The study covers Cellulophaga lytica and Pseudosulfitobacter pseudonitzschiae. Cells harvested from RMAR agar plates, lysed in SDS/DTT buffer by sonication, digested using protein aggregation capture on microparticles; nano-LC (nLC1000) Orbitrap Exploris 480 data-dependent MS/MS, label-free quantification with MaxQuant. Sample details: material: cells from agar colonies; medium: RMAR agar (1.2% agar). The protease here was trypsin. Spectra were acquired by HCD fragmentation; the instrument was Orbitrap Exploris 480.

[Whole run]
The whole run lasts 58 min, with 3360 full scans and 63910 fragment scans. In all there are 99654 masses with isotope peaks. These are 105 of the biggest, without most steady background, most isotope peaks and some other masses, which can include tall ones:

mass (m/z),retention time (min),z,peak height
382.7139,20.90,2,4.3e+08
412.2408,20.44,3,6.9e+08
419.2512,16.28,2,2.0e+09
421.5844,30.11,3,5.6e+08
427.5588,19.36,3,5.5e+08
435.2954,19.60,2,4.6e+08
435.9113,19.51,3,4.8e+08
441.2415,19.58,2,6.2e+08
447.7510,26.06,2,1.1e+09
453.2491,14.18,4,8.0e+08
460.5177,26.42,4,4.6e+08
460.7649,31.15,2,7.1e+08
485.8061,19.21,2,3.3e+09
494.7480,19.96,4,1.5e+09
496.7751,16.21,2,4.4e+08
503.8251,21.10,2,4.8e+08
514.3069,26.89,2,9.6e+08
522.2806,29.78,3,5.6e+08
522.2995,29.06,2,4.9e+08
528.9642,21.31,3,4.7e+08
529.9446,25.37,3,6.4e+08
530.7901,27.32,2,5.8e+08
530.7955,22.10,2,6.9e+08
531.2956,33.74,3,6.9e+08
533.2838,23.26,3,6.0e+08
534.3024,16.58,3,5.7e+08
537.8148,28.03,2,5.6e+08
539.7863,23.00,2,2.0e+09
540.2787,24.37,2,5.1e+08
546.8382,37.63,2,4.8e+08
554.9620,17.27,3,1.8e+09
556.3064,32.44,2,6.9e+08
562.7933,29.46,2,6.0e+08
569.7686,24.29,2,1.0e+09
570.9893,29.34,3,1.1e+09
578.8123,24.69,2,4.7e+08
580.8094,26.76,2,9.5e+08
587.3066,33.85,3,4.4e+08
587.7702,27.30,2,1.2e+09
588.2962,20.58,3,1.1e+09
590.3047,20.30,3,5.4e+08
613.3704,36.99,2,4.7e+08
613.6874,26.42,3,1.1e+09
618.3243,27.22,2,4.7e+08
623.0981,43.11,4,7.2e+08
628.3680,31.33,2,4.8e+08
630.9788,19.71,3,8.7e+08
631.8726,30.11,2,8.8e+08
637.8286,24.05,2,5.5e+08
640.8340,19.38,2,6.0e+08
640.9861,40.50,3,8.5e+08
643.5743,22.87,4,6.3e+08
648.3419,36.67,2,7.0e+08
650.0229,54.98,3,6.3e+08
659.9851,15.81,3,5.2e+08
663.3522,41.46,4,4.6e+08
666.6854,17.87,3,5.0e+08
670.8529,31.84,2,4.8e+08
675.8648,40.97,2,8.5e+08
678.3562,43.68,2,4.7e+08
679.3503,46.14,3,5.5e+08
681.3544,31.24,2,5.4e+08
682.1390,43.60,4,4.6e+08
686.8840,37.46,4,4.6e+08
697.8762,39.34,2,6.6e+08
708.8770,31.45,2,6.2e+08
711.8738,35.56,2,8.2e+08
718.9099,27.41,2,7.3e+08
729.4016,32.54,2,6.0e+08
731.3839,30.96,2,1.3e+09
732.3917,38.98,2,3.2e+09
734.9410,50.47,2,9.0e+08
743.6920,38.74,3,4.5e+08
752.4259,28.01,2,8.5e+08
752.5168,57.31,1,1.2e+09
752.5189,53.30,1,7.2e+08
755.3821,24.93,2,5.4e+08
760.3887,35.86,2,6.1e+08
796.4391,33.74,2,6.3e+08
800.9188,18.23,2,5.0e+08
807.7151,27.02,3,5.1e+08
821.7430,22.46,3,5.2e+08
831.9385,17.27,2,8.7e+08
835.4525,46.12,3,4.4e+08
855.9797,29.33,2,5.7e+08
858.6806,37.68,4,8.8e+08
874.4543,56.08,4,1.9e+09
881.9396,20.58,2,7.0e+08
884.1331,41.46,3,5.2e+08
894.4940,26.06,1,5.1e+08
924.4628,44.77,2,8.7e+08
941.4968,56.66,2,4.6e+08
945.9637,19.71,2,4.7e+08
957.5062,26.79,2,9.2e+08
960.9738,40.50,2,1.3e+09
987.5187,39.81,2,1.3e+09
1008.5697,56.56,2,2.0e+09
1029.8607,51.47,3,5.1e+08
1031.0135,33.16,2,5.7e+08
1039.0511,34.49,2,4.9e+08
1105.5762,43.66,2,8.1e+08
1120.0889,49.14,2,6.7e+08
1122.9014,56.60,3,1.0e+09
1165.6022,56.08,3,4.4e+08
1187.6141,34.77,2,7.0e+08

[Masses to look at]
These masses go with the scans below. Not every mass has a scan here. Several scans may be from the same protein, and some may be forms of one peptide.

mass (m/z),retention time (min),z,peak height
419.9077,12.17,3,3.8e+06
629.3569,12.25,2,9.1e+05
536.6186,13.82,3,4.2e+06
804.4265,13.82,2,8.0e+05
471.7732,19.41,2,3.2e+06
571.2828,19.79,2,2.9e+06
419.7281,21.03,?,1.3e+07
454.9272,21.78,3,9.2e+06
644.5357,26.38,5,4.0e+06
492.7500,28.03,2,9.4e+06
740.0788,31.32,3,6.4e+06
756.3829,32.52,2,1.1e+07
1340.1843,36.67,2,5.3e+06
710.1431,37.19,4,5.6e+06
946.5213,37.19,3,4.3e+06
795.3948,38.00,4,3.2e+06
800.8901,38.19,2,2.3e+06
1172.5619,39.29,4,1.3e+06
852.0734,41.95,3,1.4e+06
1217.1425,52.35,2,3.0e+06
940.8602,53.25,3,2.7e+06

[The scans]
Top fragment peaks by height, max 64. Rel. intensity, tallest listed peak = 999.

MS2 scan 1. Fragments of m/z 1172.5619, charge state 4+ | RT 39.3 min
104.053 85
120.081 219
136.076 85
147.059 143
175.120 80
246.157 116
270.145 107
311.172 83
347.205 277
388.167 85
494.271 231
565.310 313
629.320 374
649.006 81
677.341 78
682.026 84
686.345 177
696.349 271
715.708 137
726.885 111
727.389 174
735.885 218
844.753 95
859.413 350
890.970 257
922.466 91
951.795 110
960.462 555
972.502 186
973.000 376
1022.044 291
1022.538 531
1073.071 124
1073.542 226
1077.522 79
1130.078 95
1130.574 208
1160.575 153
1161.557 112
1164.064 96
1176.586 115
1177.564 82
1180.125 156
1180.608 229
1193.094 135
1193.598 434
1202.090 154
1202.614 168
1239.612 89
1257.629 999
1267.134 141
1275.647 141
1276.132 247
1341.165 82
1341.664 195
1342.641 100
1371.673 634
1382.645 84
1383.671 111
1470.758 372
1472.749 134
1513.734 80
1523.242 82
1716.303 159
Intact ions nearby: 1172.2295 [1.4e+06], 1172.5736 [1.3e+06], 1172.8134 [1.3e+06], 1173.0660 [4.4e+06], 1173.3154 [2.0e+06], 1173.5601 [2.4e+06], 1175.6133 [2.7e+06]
Top hit: not identified

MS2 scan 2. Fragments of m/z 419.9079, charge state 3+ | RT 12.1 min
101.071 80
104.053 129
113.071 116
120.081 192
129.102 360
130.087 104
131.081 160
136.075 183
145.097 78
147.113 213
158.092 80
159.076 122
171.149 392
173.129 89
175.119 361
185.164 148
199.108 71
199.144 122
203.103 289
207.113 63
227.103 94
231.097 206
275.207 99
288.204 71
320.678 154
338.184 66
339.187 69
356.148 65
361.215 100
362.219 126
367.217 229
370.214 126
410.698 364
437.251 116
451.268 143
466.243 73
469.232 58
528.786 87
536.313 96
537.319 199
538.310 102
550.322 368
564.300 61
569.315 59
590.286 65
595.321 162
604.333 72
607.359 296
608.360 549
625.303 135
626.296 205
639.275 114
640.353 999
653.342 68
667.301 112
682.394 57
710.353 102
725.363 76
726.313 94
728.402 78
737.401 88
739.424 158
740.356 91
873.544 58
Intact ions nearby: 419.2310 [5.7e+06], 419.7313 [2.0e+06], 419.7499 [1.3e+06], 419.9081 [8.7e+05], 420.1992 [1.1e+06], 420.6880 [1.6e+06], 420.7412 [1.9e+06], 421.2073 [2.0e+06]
Top hit: GTPEEIIKDKK
Probability correct: 0.90
Assigned peaks: 550.322 y9++; 129.102 y1-H2O; 367.217 y9+++; 147.113 y1; 131.081 a2; 159.076 b2; 130.087 y1-NH3; 275.207 y2; 873.544 y7

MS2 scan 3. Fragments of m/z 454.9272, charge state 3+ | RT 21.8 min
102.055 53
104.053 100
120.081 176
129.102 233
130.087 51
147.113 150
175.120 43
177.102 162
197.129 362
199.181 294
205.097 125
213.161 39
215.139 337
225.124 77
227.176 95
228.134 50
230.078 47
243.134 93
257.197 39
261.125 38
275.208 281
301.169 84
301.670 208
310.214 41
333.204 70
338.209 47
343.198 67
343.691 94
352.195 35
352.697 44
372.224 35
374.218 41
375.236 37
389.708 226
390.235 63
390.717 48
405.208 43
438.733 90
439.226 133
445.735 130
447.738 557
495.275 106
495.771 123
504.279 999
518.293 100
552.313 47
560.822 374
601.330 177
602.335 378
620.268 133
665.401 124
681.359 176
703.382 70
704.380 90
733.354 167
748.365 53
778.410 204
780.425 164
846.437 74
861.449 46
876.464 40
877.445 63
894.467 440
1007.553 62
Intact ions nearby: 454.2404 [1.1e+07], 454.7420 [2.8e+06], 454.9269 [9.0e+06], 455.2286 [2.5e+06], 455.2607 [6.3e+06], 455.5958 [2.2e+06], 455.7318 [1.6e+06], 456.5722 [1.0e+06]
Top hit: ELIINDFKDKK
Probability correct: 0.99
Assigned peaks: 504.279 y8++; 447.738 y7++; 894.467 y7; 560.822 y9++; 215.139 a2; 199.181 LI-CO internal; 275.208 y2; 129.102 y1-H2O; 120.081 Imm-F; 780.425 y6; 147.113 y1; 439.226 y7-NH3++; 665.401 y5; 495.771 y8-NH3++; 495.275 y8-H2O++; 227.176 LI internal; 243.134 b2; 438.733 y7-H2O++; 225.124 b2-H2O; 333.204 y5++; 877.445 y7-NH3; 390.235 y3; 1007.553 y8; 102.055 a1; 130.087 y1-NH3; 228.134 IN internal; 390.717 y6++; 230.078 ND internal; 338.209 b3-H2O; 552.313 y9-NH3++; 374.218 y9+++; 876.464 y7-H2O; 257.197 y2-H2O; 372.224 y3-H2O

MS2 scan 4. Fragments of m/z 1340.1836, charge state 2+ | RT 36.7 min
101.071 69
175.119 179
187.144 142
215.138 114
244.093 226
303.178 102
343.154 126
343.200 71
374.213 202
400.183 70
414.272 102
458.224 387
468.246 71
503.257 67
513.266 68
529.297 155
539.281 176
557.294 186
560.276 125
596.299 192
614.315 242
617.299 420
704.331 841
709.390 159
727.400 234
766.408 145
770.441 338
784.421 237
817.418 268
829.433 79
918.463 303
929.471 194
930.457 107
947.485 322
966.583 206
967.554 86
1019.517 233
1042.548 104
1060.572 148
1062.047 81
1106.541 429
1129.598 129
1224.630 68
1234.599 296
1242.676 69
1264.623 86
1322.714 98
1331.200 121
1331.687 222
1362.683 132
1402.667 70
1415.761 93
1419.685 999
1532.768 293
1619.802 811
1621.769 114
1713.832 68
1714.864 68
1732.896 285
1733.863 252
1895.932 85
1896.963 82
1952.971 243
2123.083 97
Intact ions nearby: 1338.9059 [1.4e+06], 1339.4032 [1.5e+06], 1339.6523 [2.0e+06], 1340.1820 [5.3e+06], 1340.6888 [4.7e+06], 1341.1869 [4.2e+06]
Top hit: TIQDVGLGYISLGQQSTTLSGGEAQR
Probability correct: 0.99
Assigned peaks: 1419.685 y14; 704.331 y7; 1619.802 y16; 1106.541 y11; 617.299 y6; 458.224 b4; 947.485 b9; 918.463 y9; 1234.599 y12; 1532.768 y15; 1732.896 y17; 817.418 y8; 1952.971 y19; 614.315 b6; 784.421 b8; 727.400 b7; 1019.517 y10; 244.093 QD internal; 1331.687 prec-NH3++; 374.213 y3; 929.471 b9-H2O; 596.299 b6-H2O; 557.294 b5; 175.119 y1; 539.281 b5-H2O; 709.390 b7-H2O; 529.297 a5; 1060.572 b10; 766.408 b8-H2O; 187.144 a2; 1362.683 y13; 1129.598 b11-H2O; 560.276 y5; 1331.200 prec-H2O++; 215.138 b2; 930.457 b9-NH3; 1042.548 b10-H2O; 303.178 y2; 2123.083 y21; 1895.932 y18; 1062.047 y21++; 343.200 b3; 1402.667 y14-NH3; 400.183 QDVG internal; 1242.676 b12-H2O; 101.071 Imm-Q; 1714.864 y17-H2O; 503.257 y4

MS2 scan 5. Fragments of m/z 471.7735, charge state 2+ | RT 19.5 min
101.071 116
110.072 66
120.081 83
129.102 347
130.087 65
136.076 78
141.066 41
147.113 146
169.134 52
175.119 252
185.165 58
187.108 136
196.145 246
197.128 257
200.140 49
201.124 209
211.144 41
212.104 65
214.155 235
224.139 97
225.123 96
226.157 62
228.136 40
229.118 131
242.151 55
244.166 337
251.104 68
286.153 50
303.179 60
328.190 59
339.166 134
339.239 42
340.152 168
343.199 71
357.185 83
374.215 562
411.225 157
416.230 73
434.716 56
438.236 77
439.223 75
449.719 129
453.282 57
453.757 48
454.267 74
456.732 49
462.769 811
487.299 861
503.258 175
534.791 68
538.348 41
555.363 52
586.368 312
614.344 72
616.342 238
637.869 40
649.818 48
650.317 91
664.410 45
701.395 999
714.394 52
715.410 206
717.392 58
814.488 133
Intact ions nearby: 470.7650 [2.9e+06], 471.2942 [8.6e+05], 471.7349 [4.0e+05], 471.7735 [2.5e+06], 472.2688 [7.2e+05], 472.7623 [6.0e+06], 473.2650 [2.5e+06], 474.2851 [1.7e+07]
Top hit: QLDVIAQR
Probability correct: 0.99
Assigned peaks: 701.395 y6; 487.299 y4; 462.769 prec-H2O++; 374.215 y3; 586.368 y5; 175.119 y1; 214.155 a2; 201.124 LD-CO internal; 340.152 b3-NH3; 339.166 b3-H2O; 229.118 LD internal; 101.071 a1; 224.139 b2-H2O; 225.123 b2-NH3; 357.185 y3-NH3; 438.236 b4-H2O; 439.223 b4-NH3; 303.179 y2; 242.151 b2; 286.153 y2-NH3

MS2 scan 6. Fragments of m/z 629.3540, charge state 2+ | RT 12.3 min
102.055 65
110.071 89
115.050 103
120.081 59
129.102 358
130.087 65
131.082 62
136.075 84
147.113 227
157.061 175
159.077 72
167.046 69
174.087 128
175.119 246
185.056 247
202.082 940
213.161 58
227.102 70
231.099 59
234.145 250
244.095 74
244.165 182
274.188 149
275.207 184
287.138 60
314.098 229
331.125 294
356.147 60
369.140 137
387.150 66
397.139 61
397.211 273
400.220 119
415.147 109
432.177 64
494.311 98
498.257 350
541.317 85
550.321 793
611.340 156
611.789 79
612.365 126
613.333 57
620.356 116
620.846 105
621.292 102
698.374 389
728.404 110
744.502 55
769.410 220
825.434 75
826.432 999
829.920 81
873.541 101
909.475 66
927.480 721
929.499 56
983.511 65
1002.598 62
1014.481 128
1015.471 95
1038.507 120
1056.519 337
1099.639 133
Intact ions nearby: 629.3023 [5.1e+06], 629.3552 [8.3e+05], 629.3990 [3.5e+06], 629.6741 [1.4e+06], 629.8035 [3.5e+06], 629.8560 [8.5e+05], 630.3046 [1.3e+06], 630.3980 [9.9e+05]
The same neutral mass as scan 2, at another charge and at about the same time. Shared peaks include scan 2's b2, y1, y2, y7 and y9++.
Top hit: GTPEEIIKDKK
Probability correct: 0.90
Assigned peaks: 550.321 y9++; 129.102 y1-H2O; 147.113 y1; 275.207 y2; 1099.639 y9; 620.356 prec-H2O++; 620.846 prec-NH3++; 873.541 y7; 541.317 y9-H2O++; 159.077 b2; 983.511 b9; 102.055 Imm-E; 130.087 y1-NH3; 1002.598 y8; 131.082 a2; 744.502 y6
Another precursor seems to contribute: SNETGASLTYSK [z=2] - 202.082 b2; 234.145 y2; 331.125 b3; 397.211 y3; 498.257 y4; 611.340 y5; 698.374 y6; 769.410 y7; 826.432 y8; 927.480 y9; 1056.519 y10

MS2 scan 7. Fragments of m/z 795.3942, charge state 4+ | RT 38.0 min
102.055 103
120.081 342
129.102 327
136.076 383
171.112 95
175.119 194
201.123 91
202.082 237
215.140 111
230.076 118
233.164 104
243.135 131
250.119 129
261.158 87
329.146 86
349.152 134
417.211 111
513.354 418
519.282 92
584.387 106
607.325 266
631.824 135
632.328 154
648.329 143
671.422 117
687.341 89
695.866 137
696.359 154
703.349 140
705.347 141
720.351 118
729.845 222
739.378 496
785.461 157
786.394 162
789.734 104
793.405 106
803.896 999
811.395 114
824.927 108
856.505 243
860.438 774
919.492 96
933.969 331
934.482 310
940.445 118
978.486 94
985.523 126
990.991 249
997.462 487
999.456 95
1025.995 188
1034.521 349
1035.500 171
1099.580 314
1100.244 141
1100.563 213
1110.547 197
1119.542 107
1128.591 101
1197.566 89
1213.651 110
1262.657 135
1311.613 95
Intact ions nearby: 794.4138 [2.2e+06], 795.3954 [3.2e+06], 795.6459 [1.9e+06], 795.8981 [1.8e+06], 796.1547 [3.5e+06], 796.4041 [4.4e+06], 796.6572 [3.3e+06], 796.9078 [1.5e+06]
Top hit: NYKIEYEGISNFIESQYNEANSAPIKR at M+1
Probability correct: 0.99
Assigned peaks: 803.896 y14++; 860.438 y15++; 739.378 y13++; 997.462 b8; 513.354 y4; 136.076 Imm-Y; 1034.521 y18++; 120.081 Imm-F; 933.969 y16++; 1099.580 y10; 990.991 y17++; 856.505 y8; 202.082 SN internal; 729.845 b12++; 1110.547 b9; 175.119 y1; 1025.995 y18-NH3++; 786.394 b13++; 785.461 y7; 632.328 y11++ 13C; 648.329 b5; 695.866 y12++; 631.824 y11++; 1262.657 y11; 349.152 SNF internal; 243.135 IE internal; 250.119 a2; 940.445 b7; 671.422 y6; 811.395 b6; 215.140 IE-CO internal; 1119.542 y20++; 584.387 y5; 233.164 FI-CO internal; 789.734 y21+++; 102.055 Imm-E; 171.112 GI internal; 1311.613 b11; 201.123 IS internal; 687.341 y12-NH3++; 1197.566 b10; 261.158 FI internal

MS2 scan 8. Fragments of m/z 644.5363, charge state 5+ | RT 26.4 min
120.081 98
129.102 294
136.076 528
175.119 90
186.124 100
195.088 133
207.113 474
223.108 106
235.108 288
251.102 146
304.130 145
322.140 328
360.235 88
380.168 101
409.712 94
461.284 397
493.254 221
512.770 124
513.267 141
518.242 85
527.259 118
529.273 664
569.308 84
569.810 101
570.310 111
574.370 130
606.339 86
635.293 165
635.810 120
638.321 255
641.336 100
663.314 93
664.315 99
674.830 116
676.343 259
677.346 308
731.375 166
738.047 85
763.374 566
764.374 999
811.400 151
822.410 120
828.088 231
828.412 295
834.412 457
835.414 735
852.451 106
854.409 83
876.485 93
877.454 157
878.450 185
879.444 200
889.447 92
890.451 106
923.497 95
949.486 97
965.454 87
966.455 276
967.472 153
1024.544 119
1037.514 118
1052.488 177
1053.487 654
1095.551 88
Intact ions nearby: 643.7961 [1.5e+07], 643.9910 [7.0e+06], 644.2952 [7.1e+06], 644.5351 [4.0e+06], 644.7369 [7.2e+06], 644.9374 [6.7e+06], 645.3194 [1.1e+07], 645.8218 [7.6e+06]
Top hit: HGGQIISEGKPEDLKNYNTLTADYITGKR
Probability correct: 0.99
Assigned peaks: 136.076 Imm-Y; 461.284 y4; 676.343 b7-NH3; 828.088 b23+++; 493.254 b5; 879.444 b9; 731.375 b14++; 513.267 y9++ 13C; 195.088 b2; 574.370 y5; 512.770 y9++; 822.410 b8; 1024.544 y9; 674.830 b13++; 570.310 y10++ 13C2; 852.451 y7; 569.810 y10++ 13C; 380.168 b4; 923.497 y8; 175.119 y1; 360.235 y3; 606.339 b6; 738.047 y19+++; 569.308 y10++
Another precursor seems to contribute: AYSMASFPAEGR [z=2] - 235.108 b2; 322.140 b3; 529.273 y5; 763.374 y7; 834.412 y8; 965.454 y9; 1052.488 y10

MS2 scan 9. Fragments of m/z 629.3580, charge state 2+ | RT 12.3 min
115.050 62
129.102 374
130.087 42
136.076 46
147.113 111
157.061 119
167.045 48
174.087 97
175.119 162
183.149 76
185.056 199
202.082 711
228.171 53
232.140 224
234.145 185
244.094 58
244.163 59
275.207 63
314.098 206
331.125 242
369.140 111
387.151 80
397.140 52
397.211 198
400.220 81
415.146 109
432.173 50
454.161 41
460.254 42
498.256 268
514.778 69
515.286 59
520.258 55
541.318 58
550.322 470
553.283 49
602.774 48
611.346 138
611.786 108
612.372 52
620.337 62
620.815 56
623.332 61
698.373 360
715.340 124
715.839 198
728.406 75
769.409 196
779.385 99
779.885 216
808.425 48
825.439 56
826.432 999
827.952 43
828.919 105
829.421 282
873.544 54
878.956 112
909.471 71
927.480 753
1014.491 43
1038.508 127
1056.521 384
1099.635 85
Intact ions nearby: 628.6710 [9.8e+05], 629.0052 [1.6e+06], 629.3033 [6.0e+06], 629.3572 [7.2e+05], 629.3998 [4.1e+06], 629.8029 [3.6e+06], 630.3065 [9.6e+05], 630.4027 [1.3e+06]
Same neutral mass as scan 2, at another charge and at about the same time. Shared peaks include that scan's y1, y2, y7 and y9++.
Top hit: GTPEEIIKDKK
Probability correct: 0.90
Assigned peaks: 550.322 y9++; 129.102 y1-H2O; 147.113 y1; 1099.635 y9; 275.207 y2; 541.318 y9-H2O++; 873.544 y7; 130.087 y1-NH3
Another precursor seems to contribute: SNETGASLTYSK [z=2] - 202.082 b2; 234.145 y2; 331.125 b3; 397.211 y3; 432.173 b4; 498.256 y4; 698.373 y6; 769.409 y7; 826.432 y8; 927.480 y9; 1056.521 y10

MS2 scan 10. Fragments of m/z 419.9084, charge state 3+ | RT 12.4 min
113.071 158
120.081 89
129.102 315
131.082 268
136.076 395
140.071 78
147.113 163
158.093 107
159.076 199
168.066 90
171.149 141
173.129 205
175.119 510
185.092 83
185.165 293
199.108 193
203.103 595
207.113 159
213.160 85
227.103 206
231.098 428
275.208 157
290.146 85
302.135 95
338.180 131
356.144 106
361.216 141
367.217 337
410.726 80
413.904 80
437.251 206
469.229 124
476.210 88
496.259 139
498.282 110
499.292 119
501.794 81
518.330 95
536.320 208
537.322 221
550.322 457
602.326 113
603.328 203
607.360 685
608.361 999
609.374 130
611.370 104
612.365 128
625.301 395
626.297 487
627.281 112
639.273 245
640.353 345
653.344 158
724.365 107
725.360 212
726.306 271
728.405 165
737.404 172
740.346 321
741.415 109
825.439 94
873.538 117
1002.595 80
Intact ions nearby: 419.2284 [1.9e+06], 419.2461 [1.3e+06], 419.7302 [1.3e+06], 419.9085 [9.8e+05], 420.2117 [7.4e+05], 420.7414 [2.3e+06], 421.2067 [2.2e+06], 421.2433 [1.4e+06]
Same precursor as scan 2 and at about the same time. Recurring here: that scan's b2, y1, y2, y7, y9++ and y9+++.
Top hit: GTPEEIIKDKK
Probability correct: 0.90
Assigned peaks: 550.322 y9++; 367.217 y9+++; 129.102 y1-H2O; 131.082 a2; 159.076 b2; 147.113 y1; 275.208 y2; 873.538 y7; 518.330 y4; 501.794 y8++; 413.904 prec-H2O+++

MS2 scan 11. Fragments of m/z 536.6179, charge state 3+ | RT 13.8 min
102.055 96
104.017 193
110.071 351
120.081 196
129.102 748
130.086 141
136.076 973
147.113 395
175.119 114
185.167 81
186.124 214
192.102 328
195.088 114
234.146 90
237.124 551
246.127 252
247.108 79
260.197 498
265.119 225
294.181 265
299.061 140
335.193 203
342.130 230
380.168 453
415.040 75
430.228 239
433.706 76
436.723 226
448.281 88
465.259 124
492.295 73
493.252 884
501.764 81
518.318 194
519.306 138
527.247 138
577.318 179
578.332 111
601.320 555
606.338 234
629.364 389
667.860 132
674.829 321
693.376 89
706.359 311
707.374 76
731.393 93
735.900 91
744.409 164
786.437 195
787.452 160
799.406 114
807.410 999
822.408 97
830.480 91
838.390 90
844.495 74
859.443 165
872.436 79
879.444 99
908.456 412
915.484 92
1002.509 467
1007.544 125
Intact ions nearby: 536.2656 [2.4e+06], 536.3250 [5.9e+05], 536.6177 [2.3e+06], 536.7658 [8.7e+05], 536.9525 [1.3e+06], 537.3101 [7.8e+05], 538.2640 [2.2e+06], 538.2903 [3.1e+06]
Compared with scan 8, the neutral mass is about 1610.81 Da lighter. Recurring here: that scan's b2, b4, b5, b6, b8, b9 and b13++.
Top hit: HGGQIISEGKPEDLK
Probability correct: 0.99
Assigned peaks: 493.252 b5; 129.102 y1-H2O; 601.320 y5; 260.197 y2; 1002.509 y9; 380.168 b4; 147.113 y1; 110.071 Imm-H; 674.829 b13++; 606.338 b6; 342.130 PED internal; 786.437 y7; 130.086 y1-NH3; 465.259 a5; 195.088 b2; 879.444 b9; 822.408 b8; 102.055 Imm-E; 915.484 y8; 735.900 y14++; 693.376 b7; 501.764 y9++; 707.374 y13++
Another precursor seems to contribute: YTTEEITSK [z=2] - 234.146 y2; 265.119 b2; 335.193 y3; 448.281 y4; 577.318 y5; 706.359 y6; 807.410 y7; 838.390 b7; 908.456 y8

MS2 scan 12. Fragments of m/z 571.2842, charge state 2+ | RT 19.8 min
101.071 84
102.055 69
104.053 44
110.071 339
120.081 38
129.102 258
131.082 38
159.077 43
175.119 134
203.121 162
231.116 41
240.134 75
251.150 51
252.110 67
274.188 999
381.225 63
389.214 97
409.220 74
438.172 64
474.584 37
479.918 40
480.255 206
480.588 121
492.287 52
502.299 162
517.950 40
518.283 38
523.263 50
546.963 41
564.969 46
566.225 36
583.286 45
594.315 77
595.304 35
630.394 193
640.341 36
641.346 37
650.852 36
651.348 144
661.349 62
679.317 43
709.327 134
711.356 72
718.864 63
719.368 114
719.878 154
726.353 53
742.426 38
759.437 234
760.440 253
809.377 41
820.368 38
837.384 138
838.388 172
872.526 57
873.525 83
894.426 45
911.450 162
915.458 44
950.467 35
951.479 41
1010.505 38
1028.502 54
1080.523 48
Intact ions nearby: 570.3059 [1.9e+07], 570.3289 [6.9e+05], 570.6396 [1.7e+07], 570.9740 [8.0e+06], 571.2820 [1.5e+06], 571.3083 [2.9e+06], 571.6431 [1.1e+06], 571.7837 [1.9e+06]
Top hit: MVSYSDAQIK
Probability correct: 0.90
Assigned peaks: 129.102 y1-H2O; 911.450 y8; 203.121 a2; 101.071 Imm-Q; 661.349 y6; 894.426 y8-NH3; 104.053 Imm-M; 231.116 b2; 1010.505 y9
Another precursor seems to contribute: ASLHNADQIEKLDVR [z=3] - 159.077 b2; 175.119 y1; 274.188 y2; 389.214 y3; 409.220 b4; 502.299 y4; 523.263 b5; 630.394 y5; 709.327 b7; 759.437 y6; 837.384 b8; 872.526 y7; 950.467 b9

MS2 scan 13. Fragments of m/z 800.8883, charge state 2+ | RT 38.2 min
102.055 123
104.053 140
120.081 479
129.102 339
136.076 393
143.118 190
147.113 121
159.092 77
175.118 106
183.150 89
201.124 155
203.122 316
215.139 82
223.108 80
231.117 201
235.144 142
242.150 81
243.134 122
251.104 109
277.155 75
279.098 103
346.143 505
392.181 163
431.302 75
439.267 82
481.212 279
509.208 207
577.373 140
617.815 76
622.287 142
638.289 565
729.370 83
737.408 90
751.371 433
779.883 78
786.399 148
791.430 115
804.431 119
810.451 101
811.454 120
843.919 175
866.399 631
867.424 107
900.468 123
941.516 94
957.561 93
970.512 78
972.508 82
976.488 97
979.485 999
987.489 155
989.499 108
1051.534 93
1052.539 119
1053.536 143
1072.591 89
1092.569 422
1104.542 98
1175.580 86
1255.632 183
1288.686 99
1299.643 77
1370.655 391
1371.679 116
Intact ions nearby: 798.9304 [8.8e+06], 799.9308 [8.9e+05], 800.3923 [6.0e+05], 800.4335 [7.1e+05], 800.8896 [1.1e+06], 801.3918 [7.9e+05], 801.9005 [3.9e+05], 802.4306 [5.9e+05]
Top hit: MVDYIIDIGYEGGR
Probability correct: 0.99
Assigned peaks: 979.485 y9; 866.399 y8; 638.289 y6; 346.143 b3; 751.371 y7; 1092.569 y10; 136.076 Imm-Y; 1370.655 y12; 203.122 a2; 481.212 a4; 509.208 b4; 231.117 b2; 1255.632 y11; 392.181 DYI internal; 622.287 b5; 104.053 Imm-M; 102.055 Imm-E; 251.104 DY-CO internal; 175.118 y1; 279.098 DY internal; 277.155 YI internal

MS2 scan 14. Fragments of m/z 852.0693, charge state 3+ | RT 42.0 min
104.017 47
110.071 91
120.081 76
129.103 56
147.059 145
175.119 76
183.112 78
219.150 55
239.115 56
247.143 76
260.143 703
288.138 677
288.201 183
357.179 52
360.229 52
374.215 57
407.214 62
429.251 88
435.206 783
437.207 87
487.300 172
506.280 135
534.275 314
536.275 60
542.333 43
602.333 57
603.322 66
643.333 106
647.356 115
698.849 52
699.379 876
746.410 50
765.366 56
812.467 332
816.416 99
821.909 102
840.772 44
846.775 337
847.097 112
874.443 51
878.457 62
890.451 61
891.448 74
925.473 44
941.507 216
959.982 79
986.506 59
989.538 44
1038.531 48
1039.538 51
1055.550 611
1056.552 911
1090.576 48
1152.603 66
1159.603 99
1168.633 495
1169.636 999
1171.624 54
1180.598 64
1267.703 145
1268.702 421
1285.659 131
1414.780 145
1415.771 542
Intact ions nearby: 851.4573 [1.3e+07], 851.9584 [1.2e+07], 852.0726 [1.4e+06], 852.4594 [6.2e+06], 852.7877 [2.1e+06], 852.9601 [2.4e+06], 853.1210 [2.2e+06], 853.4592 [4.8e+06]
Top hit: DTGNTFYILDEPTTGLHFEDIR
Probability correct: 0.90
Assigned peaks: 288.201 y2; 1285.659 y11; 643.333 y11++; 821.909 y14++; 110.071 Imm-H; 959.982 y16++; 175.119 y1; 120.081 Imm-F; 878.457 y15++; 986.506 y8; 765.366 y13++; 698.849 y12-H2O++

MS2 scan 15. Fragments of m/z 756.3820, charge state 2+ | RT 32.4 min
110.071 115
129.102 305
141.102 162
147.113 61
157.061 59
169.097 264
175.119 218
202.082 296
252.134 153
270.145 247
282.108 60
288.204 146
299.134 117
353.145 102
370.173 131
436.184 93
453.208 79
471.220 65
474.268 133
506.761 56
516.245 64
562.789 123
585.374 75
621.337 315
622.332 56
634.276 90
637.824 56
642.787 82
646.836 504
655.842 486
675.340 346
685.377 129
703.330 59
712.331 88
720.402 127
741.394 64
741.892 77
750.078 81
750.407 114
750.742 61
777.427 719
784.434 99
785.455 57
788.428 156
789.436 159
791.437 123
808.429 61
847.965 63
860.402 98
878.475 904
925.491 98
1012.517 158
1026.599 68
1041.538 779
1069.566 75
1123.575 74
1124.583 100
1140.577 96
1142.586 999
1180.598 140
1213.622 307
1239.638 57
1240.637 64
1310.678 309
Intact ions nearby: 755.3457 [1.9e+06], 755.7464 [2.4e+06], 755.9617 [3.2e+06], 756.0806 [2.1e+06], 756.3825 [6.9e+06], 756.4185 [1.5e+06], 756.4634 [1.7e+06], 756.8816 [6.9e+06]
Top hit: SNPATYTGVFGEIR
Probability correct: 0.99
Assigned peaks: 1142.586 y10; 878.475 y8; 1041.538 y9; 777.427 y7; 646.836 y12-H2O++; 655.842 y12++; 621.337 y5; 1310.678 y12; 1213.622 y11; 202.082 b2; 169.097 PA internal; 270.145 PAT internal; 175.119 y1; 141.102 PA-CO internal; 252.134 PAT-H2O internal; 288.204 y2; 474.268 y4; 370.173 b4; 720.402 y6; 562.789 y10-H2O++; 299.134 b3; 353.145 b4-NH3; 1124.583 y10-H2O; 453.208 b5-H2O; 471.220 b5; 282.108 b3-NH3
Another precursor seems to contribute: KADGSILVLEVQSHIGENTVR [z=3] - 675.340 y6; 788.428 y7; 925.491 y8; 1012.517 y9; 1140.577 y10; 1239.638 y11

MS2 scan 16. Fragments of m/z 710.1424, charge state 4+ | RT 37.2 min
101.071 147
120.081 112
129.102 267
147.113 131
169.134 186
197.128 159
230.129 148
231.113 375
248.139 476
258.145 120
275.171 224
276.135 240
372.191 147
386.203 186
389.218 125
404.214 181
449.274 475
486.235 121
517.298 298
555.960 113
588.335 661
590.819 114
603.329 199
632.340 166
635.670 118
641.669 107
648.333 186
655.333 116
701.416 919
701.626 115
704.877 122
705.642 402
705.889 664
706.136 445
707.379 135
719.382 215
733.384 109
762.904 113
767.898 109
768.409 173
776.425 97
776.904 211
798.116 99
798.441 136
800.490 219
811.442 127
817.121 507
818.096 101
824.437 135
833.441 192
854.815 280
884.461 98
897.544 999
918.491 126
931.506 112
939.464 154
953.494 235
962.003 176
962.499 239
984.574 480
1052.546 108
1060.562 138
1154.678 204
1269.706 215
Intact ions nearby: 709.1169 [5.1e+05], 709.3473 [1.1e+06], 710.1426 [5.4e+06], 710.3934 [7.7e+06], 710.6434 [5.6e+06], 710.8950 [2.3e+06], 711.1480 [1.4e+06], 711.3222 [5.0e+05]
Top hit: QFLGGLERPDVDKIDGLSPVIAIEQK
Probability correct: 0.99
Assigned peaks: 897.544 y8; 701.416 y6; 705.889 prec-NH3++++; 588.335 y5; 817.121 y23+++; 984.574 y9; 248.139 a2; 449.274 y8++; 706.136 prec-NH3++++ 13C; 705.642 prec-H2O++++; 517.298 y4; 854.815 y24+++; 129.102 y1-H2O; 276.135 b2; 962.499 b18-NH3++; 275.171 y2; 800.490 y7; 719.382 b13-H2O++; 1269.706 y12; 1154.678 y11; 833.441 b15-H2O++; 386.203 y3-H2O; 169.134 PV-CO internal; 404.214 y3; 962.003 b18-H2O++; 197.128 PV internal; 372.191 b3-NH3; 101.071 a1; 1060.562 b20-NH3++; 147.113 y1; 918.491 b17-H2O++; 389.218 b3; 486.235 b5-NH3; 258.145 y2-NH3; 655.333 b12-H2O++; 120.081 Imm-F; 884.461 b8-NH3

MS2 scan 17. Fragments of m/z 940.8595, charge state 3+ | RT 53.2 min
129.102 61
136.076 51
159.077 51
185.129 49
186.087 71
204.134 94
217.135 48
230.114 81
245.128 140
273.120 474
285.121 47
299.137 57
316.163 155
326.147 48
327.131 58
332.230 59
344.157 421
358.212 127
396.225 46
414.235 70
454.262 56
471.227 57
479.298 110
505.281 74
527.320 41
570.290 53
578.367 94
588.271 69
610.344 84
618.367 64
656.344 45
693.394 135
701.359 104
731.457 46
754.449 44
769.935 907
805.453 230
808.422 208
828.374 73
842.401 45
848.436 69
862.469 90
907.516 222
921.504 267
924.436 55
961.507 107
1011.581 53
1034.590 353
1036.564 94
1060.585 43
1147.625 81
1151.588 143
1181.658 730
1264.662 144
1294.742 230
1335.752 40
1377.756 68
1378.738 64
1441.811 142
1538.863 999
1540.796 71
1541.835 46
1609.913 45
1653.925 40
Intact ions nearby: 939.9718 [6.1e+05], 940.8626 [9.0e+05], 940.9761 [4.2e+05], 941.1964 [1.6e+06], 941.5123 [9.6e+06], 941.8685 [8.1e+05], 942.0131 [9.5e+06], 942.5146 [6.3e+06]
Top hit: LATQIGSQLVGVLYILDEPSIGLHQR
Probability correct: 0.90
Assigned peaks: 907.516 y8; 1264.662 y11; 1151.588 y10; 1036.564 y9; 610.344 y5; 1147.625 y21++; 1540.796 y13; 414.235 b4; 1377.756 y12; 454.262 y8++; 1011.581 b10; 136.076 Imm-Y; 185.129 b2; 396.225 b4-H2O; 527.320 b5; 1653.925 y14
Another precursor seems to contribute: SANAPFIFLIDDVFKGK [z=2] - 159.077 b2; 204.134 y2; 273.120 b3; 332.230 y3; 344.157 b4; 479.298 y4; 578.367 y5; 693.394 y6; 701.359 b7; 808.422 y7; 848.436 b8; 921.504 y8; 1034.590 y9; 1181.658 y10; 1294.742 y11; 1441.811 y12; 1538.863 y13; 1609.913 y14

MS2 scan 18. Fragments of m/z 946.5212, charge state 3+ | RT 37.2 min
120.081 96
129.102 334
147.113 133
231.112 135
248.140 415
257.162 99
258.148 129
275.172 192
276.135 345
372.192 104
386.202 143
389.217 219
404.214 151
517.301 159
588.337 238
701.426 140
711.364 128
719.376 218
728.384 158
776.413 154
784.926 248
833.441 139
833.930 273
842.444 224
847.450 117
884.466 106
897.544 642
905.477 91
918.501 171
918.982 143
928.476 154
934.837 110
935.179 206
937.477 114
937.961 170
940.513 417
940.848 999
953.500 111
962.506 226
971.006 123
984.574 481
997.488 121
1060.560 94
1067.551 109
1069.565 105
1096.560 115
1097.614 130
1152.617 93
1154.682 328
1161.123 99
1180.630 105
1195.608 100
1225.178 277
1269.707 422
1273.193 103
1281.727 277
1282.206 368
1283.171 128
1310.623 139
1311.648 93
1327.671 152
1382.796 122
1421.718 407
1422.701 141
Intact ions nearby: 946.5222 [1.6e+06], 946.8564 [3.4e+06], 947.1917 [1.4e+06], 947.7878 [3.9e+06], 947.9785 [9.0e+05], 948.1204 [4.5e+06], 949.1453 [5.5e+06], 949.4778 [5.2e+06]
Same neutral mass as scan 16, in a different charge state and at about the same time. Recurring here: scan 16's y3, y4, y5, y6, y8, y9, y11 and y12.
Top hit: QFLGGLERPDVDKIDGLSPVIAIEQK
Probability correct: 0.99
Assigned peaks: 940.848 prec-NH3+++; 897.544 y8; 984.574 y9; 1269.707 y12; 940.513 prec-H2O+++; 248.140 a2; 1282.206 b24++; 276.135 b2; 129.102 y1-H2O; 1154.682 y11; 1225.178 y23++; 1281.727 y24++; 833.930 b15-NH3++; 784.926 b14++; 588.337 y5; 962.506 b18-NH3++; 842.444 b15++; 389.217 b3; 719.376 b13-H2O++; 275.172 y2; 918.501 b17-H2O++; 517.301 y4; 728.384 b13++; 776.413 b14-NH3++; 1327.671 b12; 404.214 y3; 386.202 y3-H2O; 918.982 b17-NH3++; 701.426 y6; 1310.623 b12-NH3; 833.441 b15-H2O++; 147.113 y1; 258.148 y2-NH3; 971.006 b18++; 1382.796 y13; 1096.560 b10-NH3; 884.466 b8-NH3; 372.192 b3-NH3; 1273.193 b24-H2O++; 1195.608 b11-NH3; 257.162 y2-H2O; 1161.123 b22++; 120.081 Imm-F; 1060.560 b20-NH3++; 1152.617 b22-NH3++

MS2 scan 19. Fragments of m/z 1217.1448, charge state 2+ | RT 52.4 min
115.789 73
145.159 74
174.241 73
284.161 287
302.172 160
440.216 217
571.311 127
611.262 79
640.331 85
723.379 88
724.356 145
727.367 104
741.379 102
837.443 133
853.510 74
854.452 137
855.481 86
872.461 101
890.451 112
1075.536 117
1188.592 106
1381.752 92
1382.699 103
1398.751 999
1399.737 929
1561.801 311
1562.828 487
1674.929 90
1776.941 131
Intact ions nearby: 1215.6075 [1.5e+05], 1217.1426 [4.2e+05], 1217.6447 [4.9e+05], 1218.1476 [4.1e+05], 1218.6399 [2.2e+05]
Top hit: STLINETLYPILNAYYFNGVK
Probability correct: 0.90
Assigned peaks: 1398.751 y12; 1561.801 y13; 284.161 b3-H2O; 302.172 b3; 854.452 b8-H2O; 1075.536 y9; 890.451 y7; 1188.592 y10; 727.367 y6; 741.379 b7-H2O; 872.461 b8; 640.331 b6-H2O

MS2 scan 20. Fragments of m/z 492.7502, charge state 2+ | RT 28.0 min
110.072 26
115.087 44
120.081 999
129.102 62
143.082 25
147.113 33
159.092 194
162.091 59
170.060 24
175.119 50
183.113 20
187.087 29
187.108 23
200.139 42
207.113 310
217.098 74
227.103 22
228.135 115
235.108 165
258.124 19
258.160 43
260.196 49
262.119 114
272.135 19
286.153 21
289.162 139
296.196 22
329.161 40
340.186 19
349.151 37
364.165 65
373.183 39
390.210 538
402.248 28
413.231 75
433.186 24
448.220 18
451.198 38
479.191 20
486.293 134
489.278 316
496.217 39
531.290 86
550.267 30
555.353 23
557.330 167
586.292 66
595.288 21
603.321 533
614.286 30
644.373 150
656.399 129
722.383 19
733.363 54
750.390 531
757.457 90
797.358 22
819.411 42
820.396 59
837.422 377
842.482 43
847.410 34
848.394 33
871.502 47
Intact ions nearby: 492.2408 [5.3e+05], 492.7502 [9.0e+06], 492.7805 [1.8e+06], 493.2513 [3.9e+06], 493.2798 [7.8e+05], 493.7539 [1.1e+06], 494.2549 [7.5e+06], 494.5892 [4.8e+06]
Top hit: FSFNVTGGR
Probability correct: 0.99
Assigned peaks: 120.081 Imm-F; 390.210 y4; 603.321 y6; 750.390 y7; 837.422 y8; 489.278 y5; 207.113 a2; 235.108 b2; 289.162 y3; 262.119 FN internal; 217.098 b2-H2O; 586.292 y6-NH3; 364.165 b3-H2O; 820.396 y8-NH3; 733.363 y7-NH3; 175.119 y1; 819.411 y8-H2O; 373.183 y4-NH3; 496.217 b4; 349.151 SFN internal; 595.288 b5; 479.191 b4-NH3; 272.135 y3-NH3; 448.220 SFNV internal

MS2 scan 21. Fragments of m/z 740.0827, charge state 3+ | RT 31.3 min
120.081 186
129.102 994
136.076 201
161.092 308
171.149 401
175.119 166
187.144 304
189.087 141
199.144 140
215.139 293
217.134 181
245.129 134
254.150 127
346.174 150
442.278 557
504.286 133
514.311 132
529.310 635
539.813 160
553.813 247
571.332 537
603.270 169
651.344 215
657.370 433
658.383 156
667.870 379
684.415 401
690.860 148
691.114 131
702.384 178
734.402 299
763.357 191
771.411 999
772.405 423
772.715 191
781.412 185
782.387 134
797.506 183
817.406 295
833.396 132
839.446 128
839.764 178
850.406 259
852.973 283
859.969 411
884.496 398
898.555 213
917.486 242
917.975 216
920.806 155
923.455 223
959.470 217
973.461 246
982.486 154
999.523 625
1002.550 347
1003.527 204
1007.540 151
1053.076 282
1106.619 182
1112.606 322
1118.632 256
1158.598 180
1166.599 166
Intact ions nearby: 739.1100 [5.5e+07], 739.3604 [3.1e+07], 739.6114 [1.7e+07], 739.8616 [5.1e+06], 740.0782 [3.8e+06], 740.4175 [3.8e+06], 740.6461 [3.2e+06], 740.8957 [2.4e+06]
Top hit: ITGLEHIDKVIDINQSPIGR
Probability correct: 0.99
Assigned peaks: 771.411 y7; 529.310 y5; 999.523 y9; 442.278 y4; 657.370 y6; 884.496 y8; 667.870 b12++; 1002.550 y18++; 1112.606 y10; 187.144 a2; 734.402 prec-NH3+++; 215.139 b2; 852.973 y15++; 1053.076 y19++; 553.813 b10++; 917.486 y16++; 651.344 b6; 1106.619 b10; 702.384 y19+++; 175.119 y1; 982.486 y9-NH3; 254.150 b3-H2O

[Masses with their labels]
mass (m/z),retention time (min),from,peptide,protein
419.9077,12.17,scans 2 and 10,GTPEEIIKDKK,UvrABC system protein A (F0RB22)
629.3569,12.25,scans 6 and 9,GTPEEIIKDKK,UvrABC system protein A (F0RB22)
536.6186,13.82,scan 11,HGGQIISEGKPEDLK,UvrABC system protein A (F0RB22)
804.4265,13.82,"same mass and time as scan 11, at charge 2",HGGQIISEGKPEDLK,UvrABC system protein A (F0RB22)
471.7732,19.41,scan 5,QLDVIAQR,UvrABC system protein A (F0RB22)
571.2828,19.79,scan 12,MVSYSDAQIK,UvrABC system protein A (F0RB22)
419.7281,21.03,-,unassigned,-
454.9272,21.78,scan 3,ELIINDFKDKK,UvrABC system protein A (F0RB22)
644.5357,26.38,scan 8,HGGQIISEGKPEDLKNYNTLTADYITGKR,UvrABC system protein A (F0RB22)
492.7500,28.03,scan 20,FSFNVTGGR,UvrABC system protein A (F0RB22)
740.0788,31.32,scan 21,ITGLEHIDKVIDINQSPIGR,UvrABC system protein A (F0RB22)
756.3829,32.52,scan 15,SNPATYTGVFGEIR,UvrABC system protein A (F0RB22)
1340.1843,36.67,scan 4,TIQDVGLGYISLGQQSTTLSGGEAQR,UvrABC system protein A (F0RB22)
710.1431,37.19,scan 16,QFLGGLERPDVDKIDGLSPVIAIEQK,UvrABC system protein A (F0RB22)
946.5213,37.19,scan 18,QFLGGLERPDVDKIDGLSPVIAIEQK,UvrABC system protein A (F0RB22)
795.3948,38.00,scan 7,NYKIEYEGISNFIESQYNEANSAPIKR at M+1,UvrABC system protein A (F0RB22)
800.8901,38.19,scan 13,MVDYIIDIGYEGGR,UvrABC system protein A (F0RB22)
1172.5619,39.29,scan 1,unassigned,-
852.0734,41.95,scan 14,DTGNTFYILDEPTTGLHFEDIR,UvrABC system protein A (F0RB22)
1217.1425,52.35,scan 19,STLINETLYPILNAYYFNGVK,UvrABC system protein A (F0RB22)
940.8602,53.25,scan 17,LATQIGSQLVGVLYILDEPSIGLHQR,UvrABC system protein A (F0RB22)

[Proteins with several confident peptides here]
- Scans 2, 3, 4, 5, 6, 7, 8, 9, 10, 11, 12, 13, 14, 15, 16, 17, 18, 19, 20 and 21: 16 peptides of UvrABC system protein A (Celly_2782, F0RB22). These scans cover residues 67-92, 131-151, 325-332, 372-398, 502-527, 572-600, 650-670, 678-697, 701-714, 733-741, 814-839, 850-871, 899-912 and 921-931 of its 942 residues.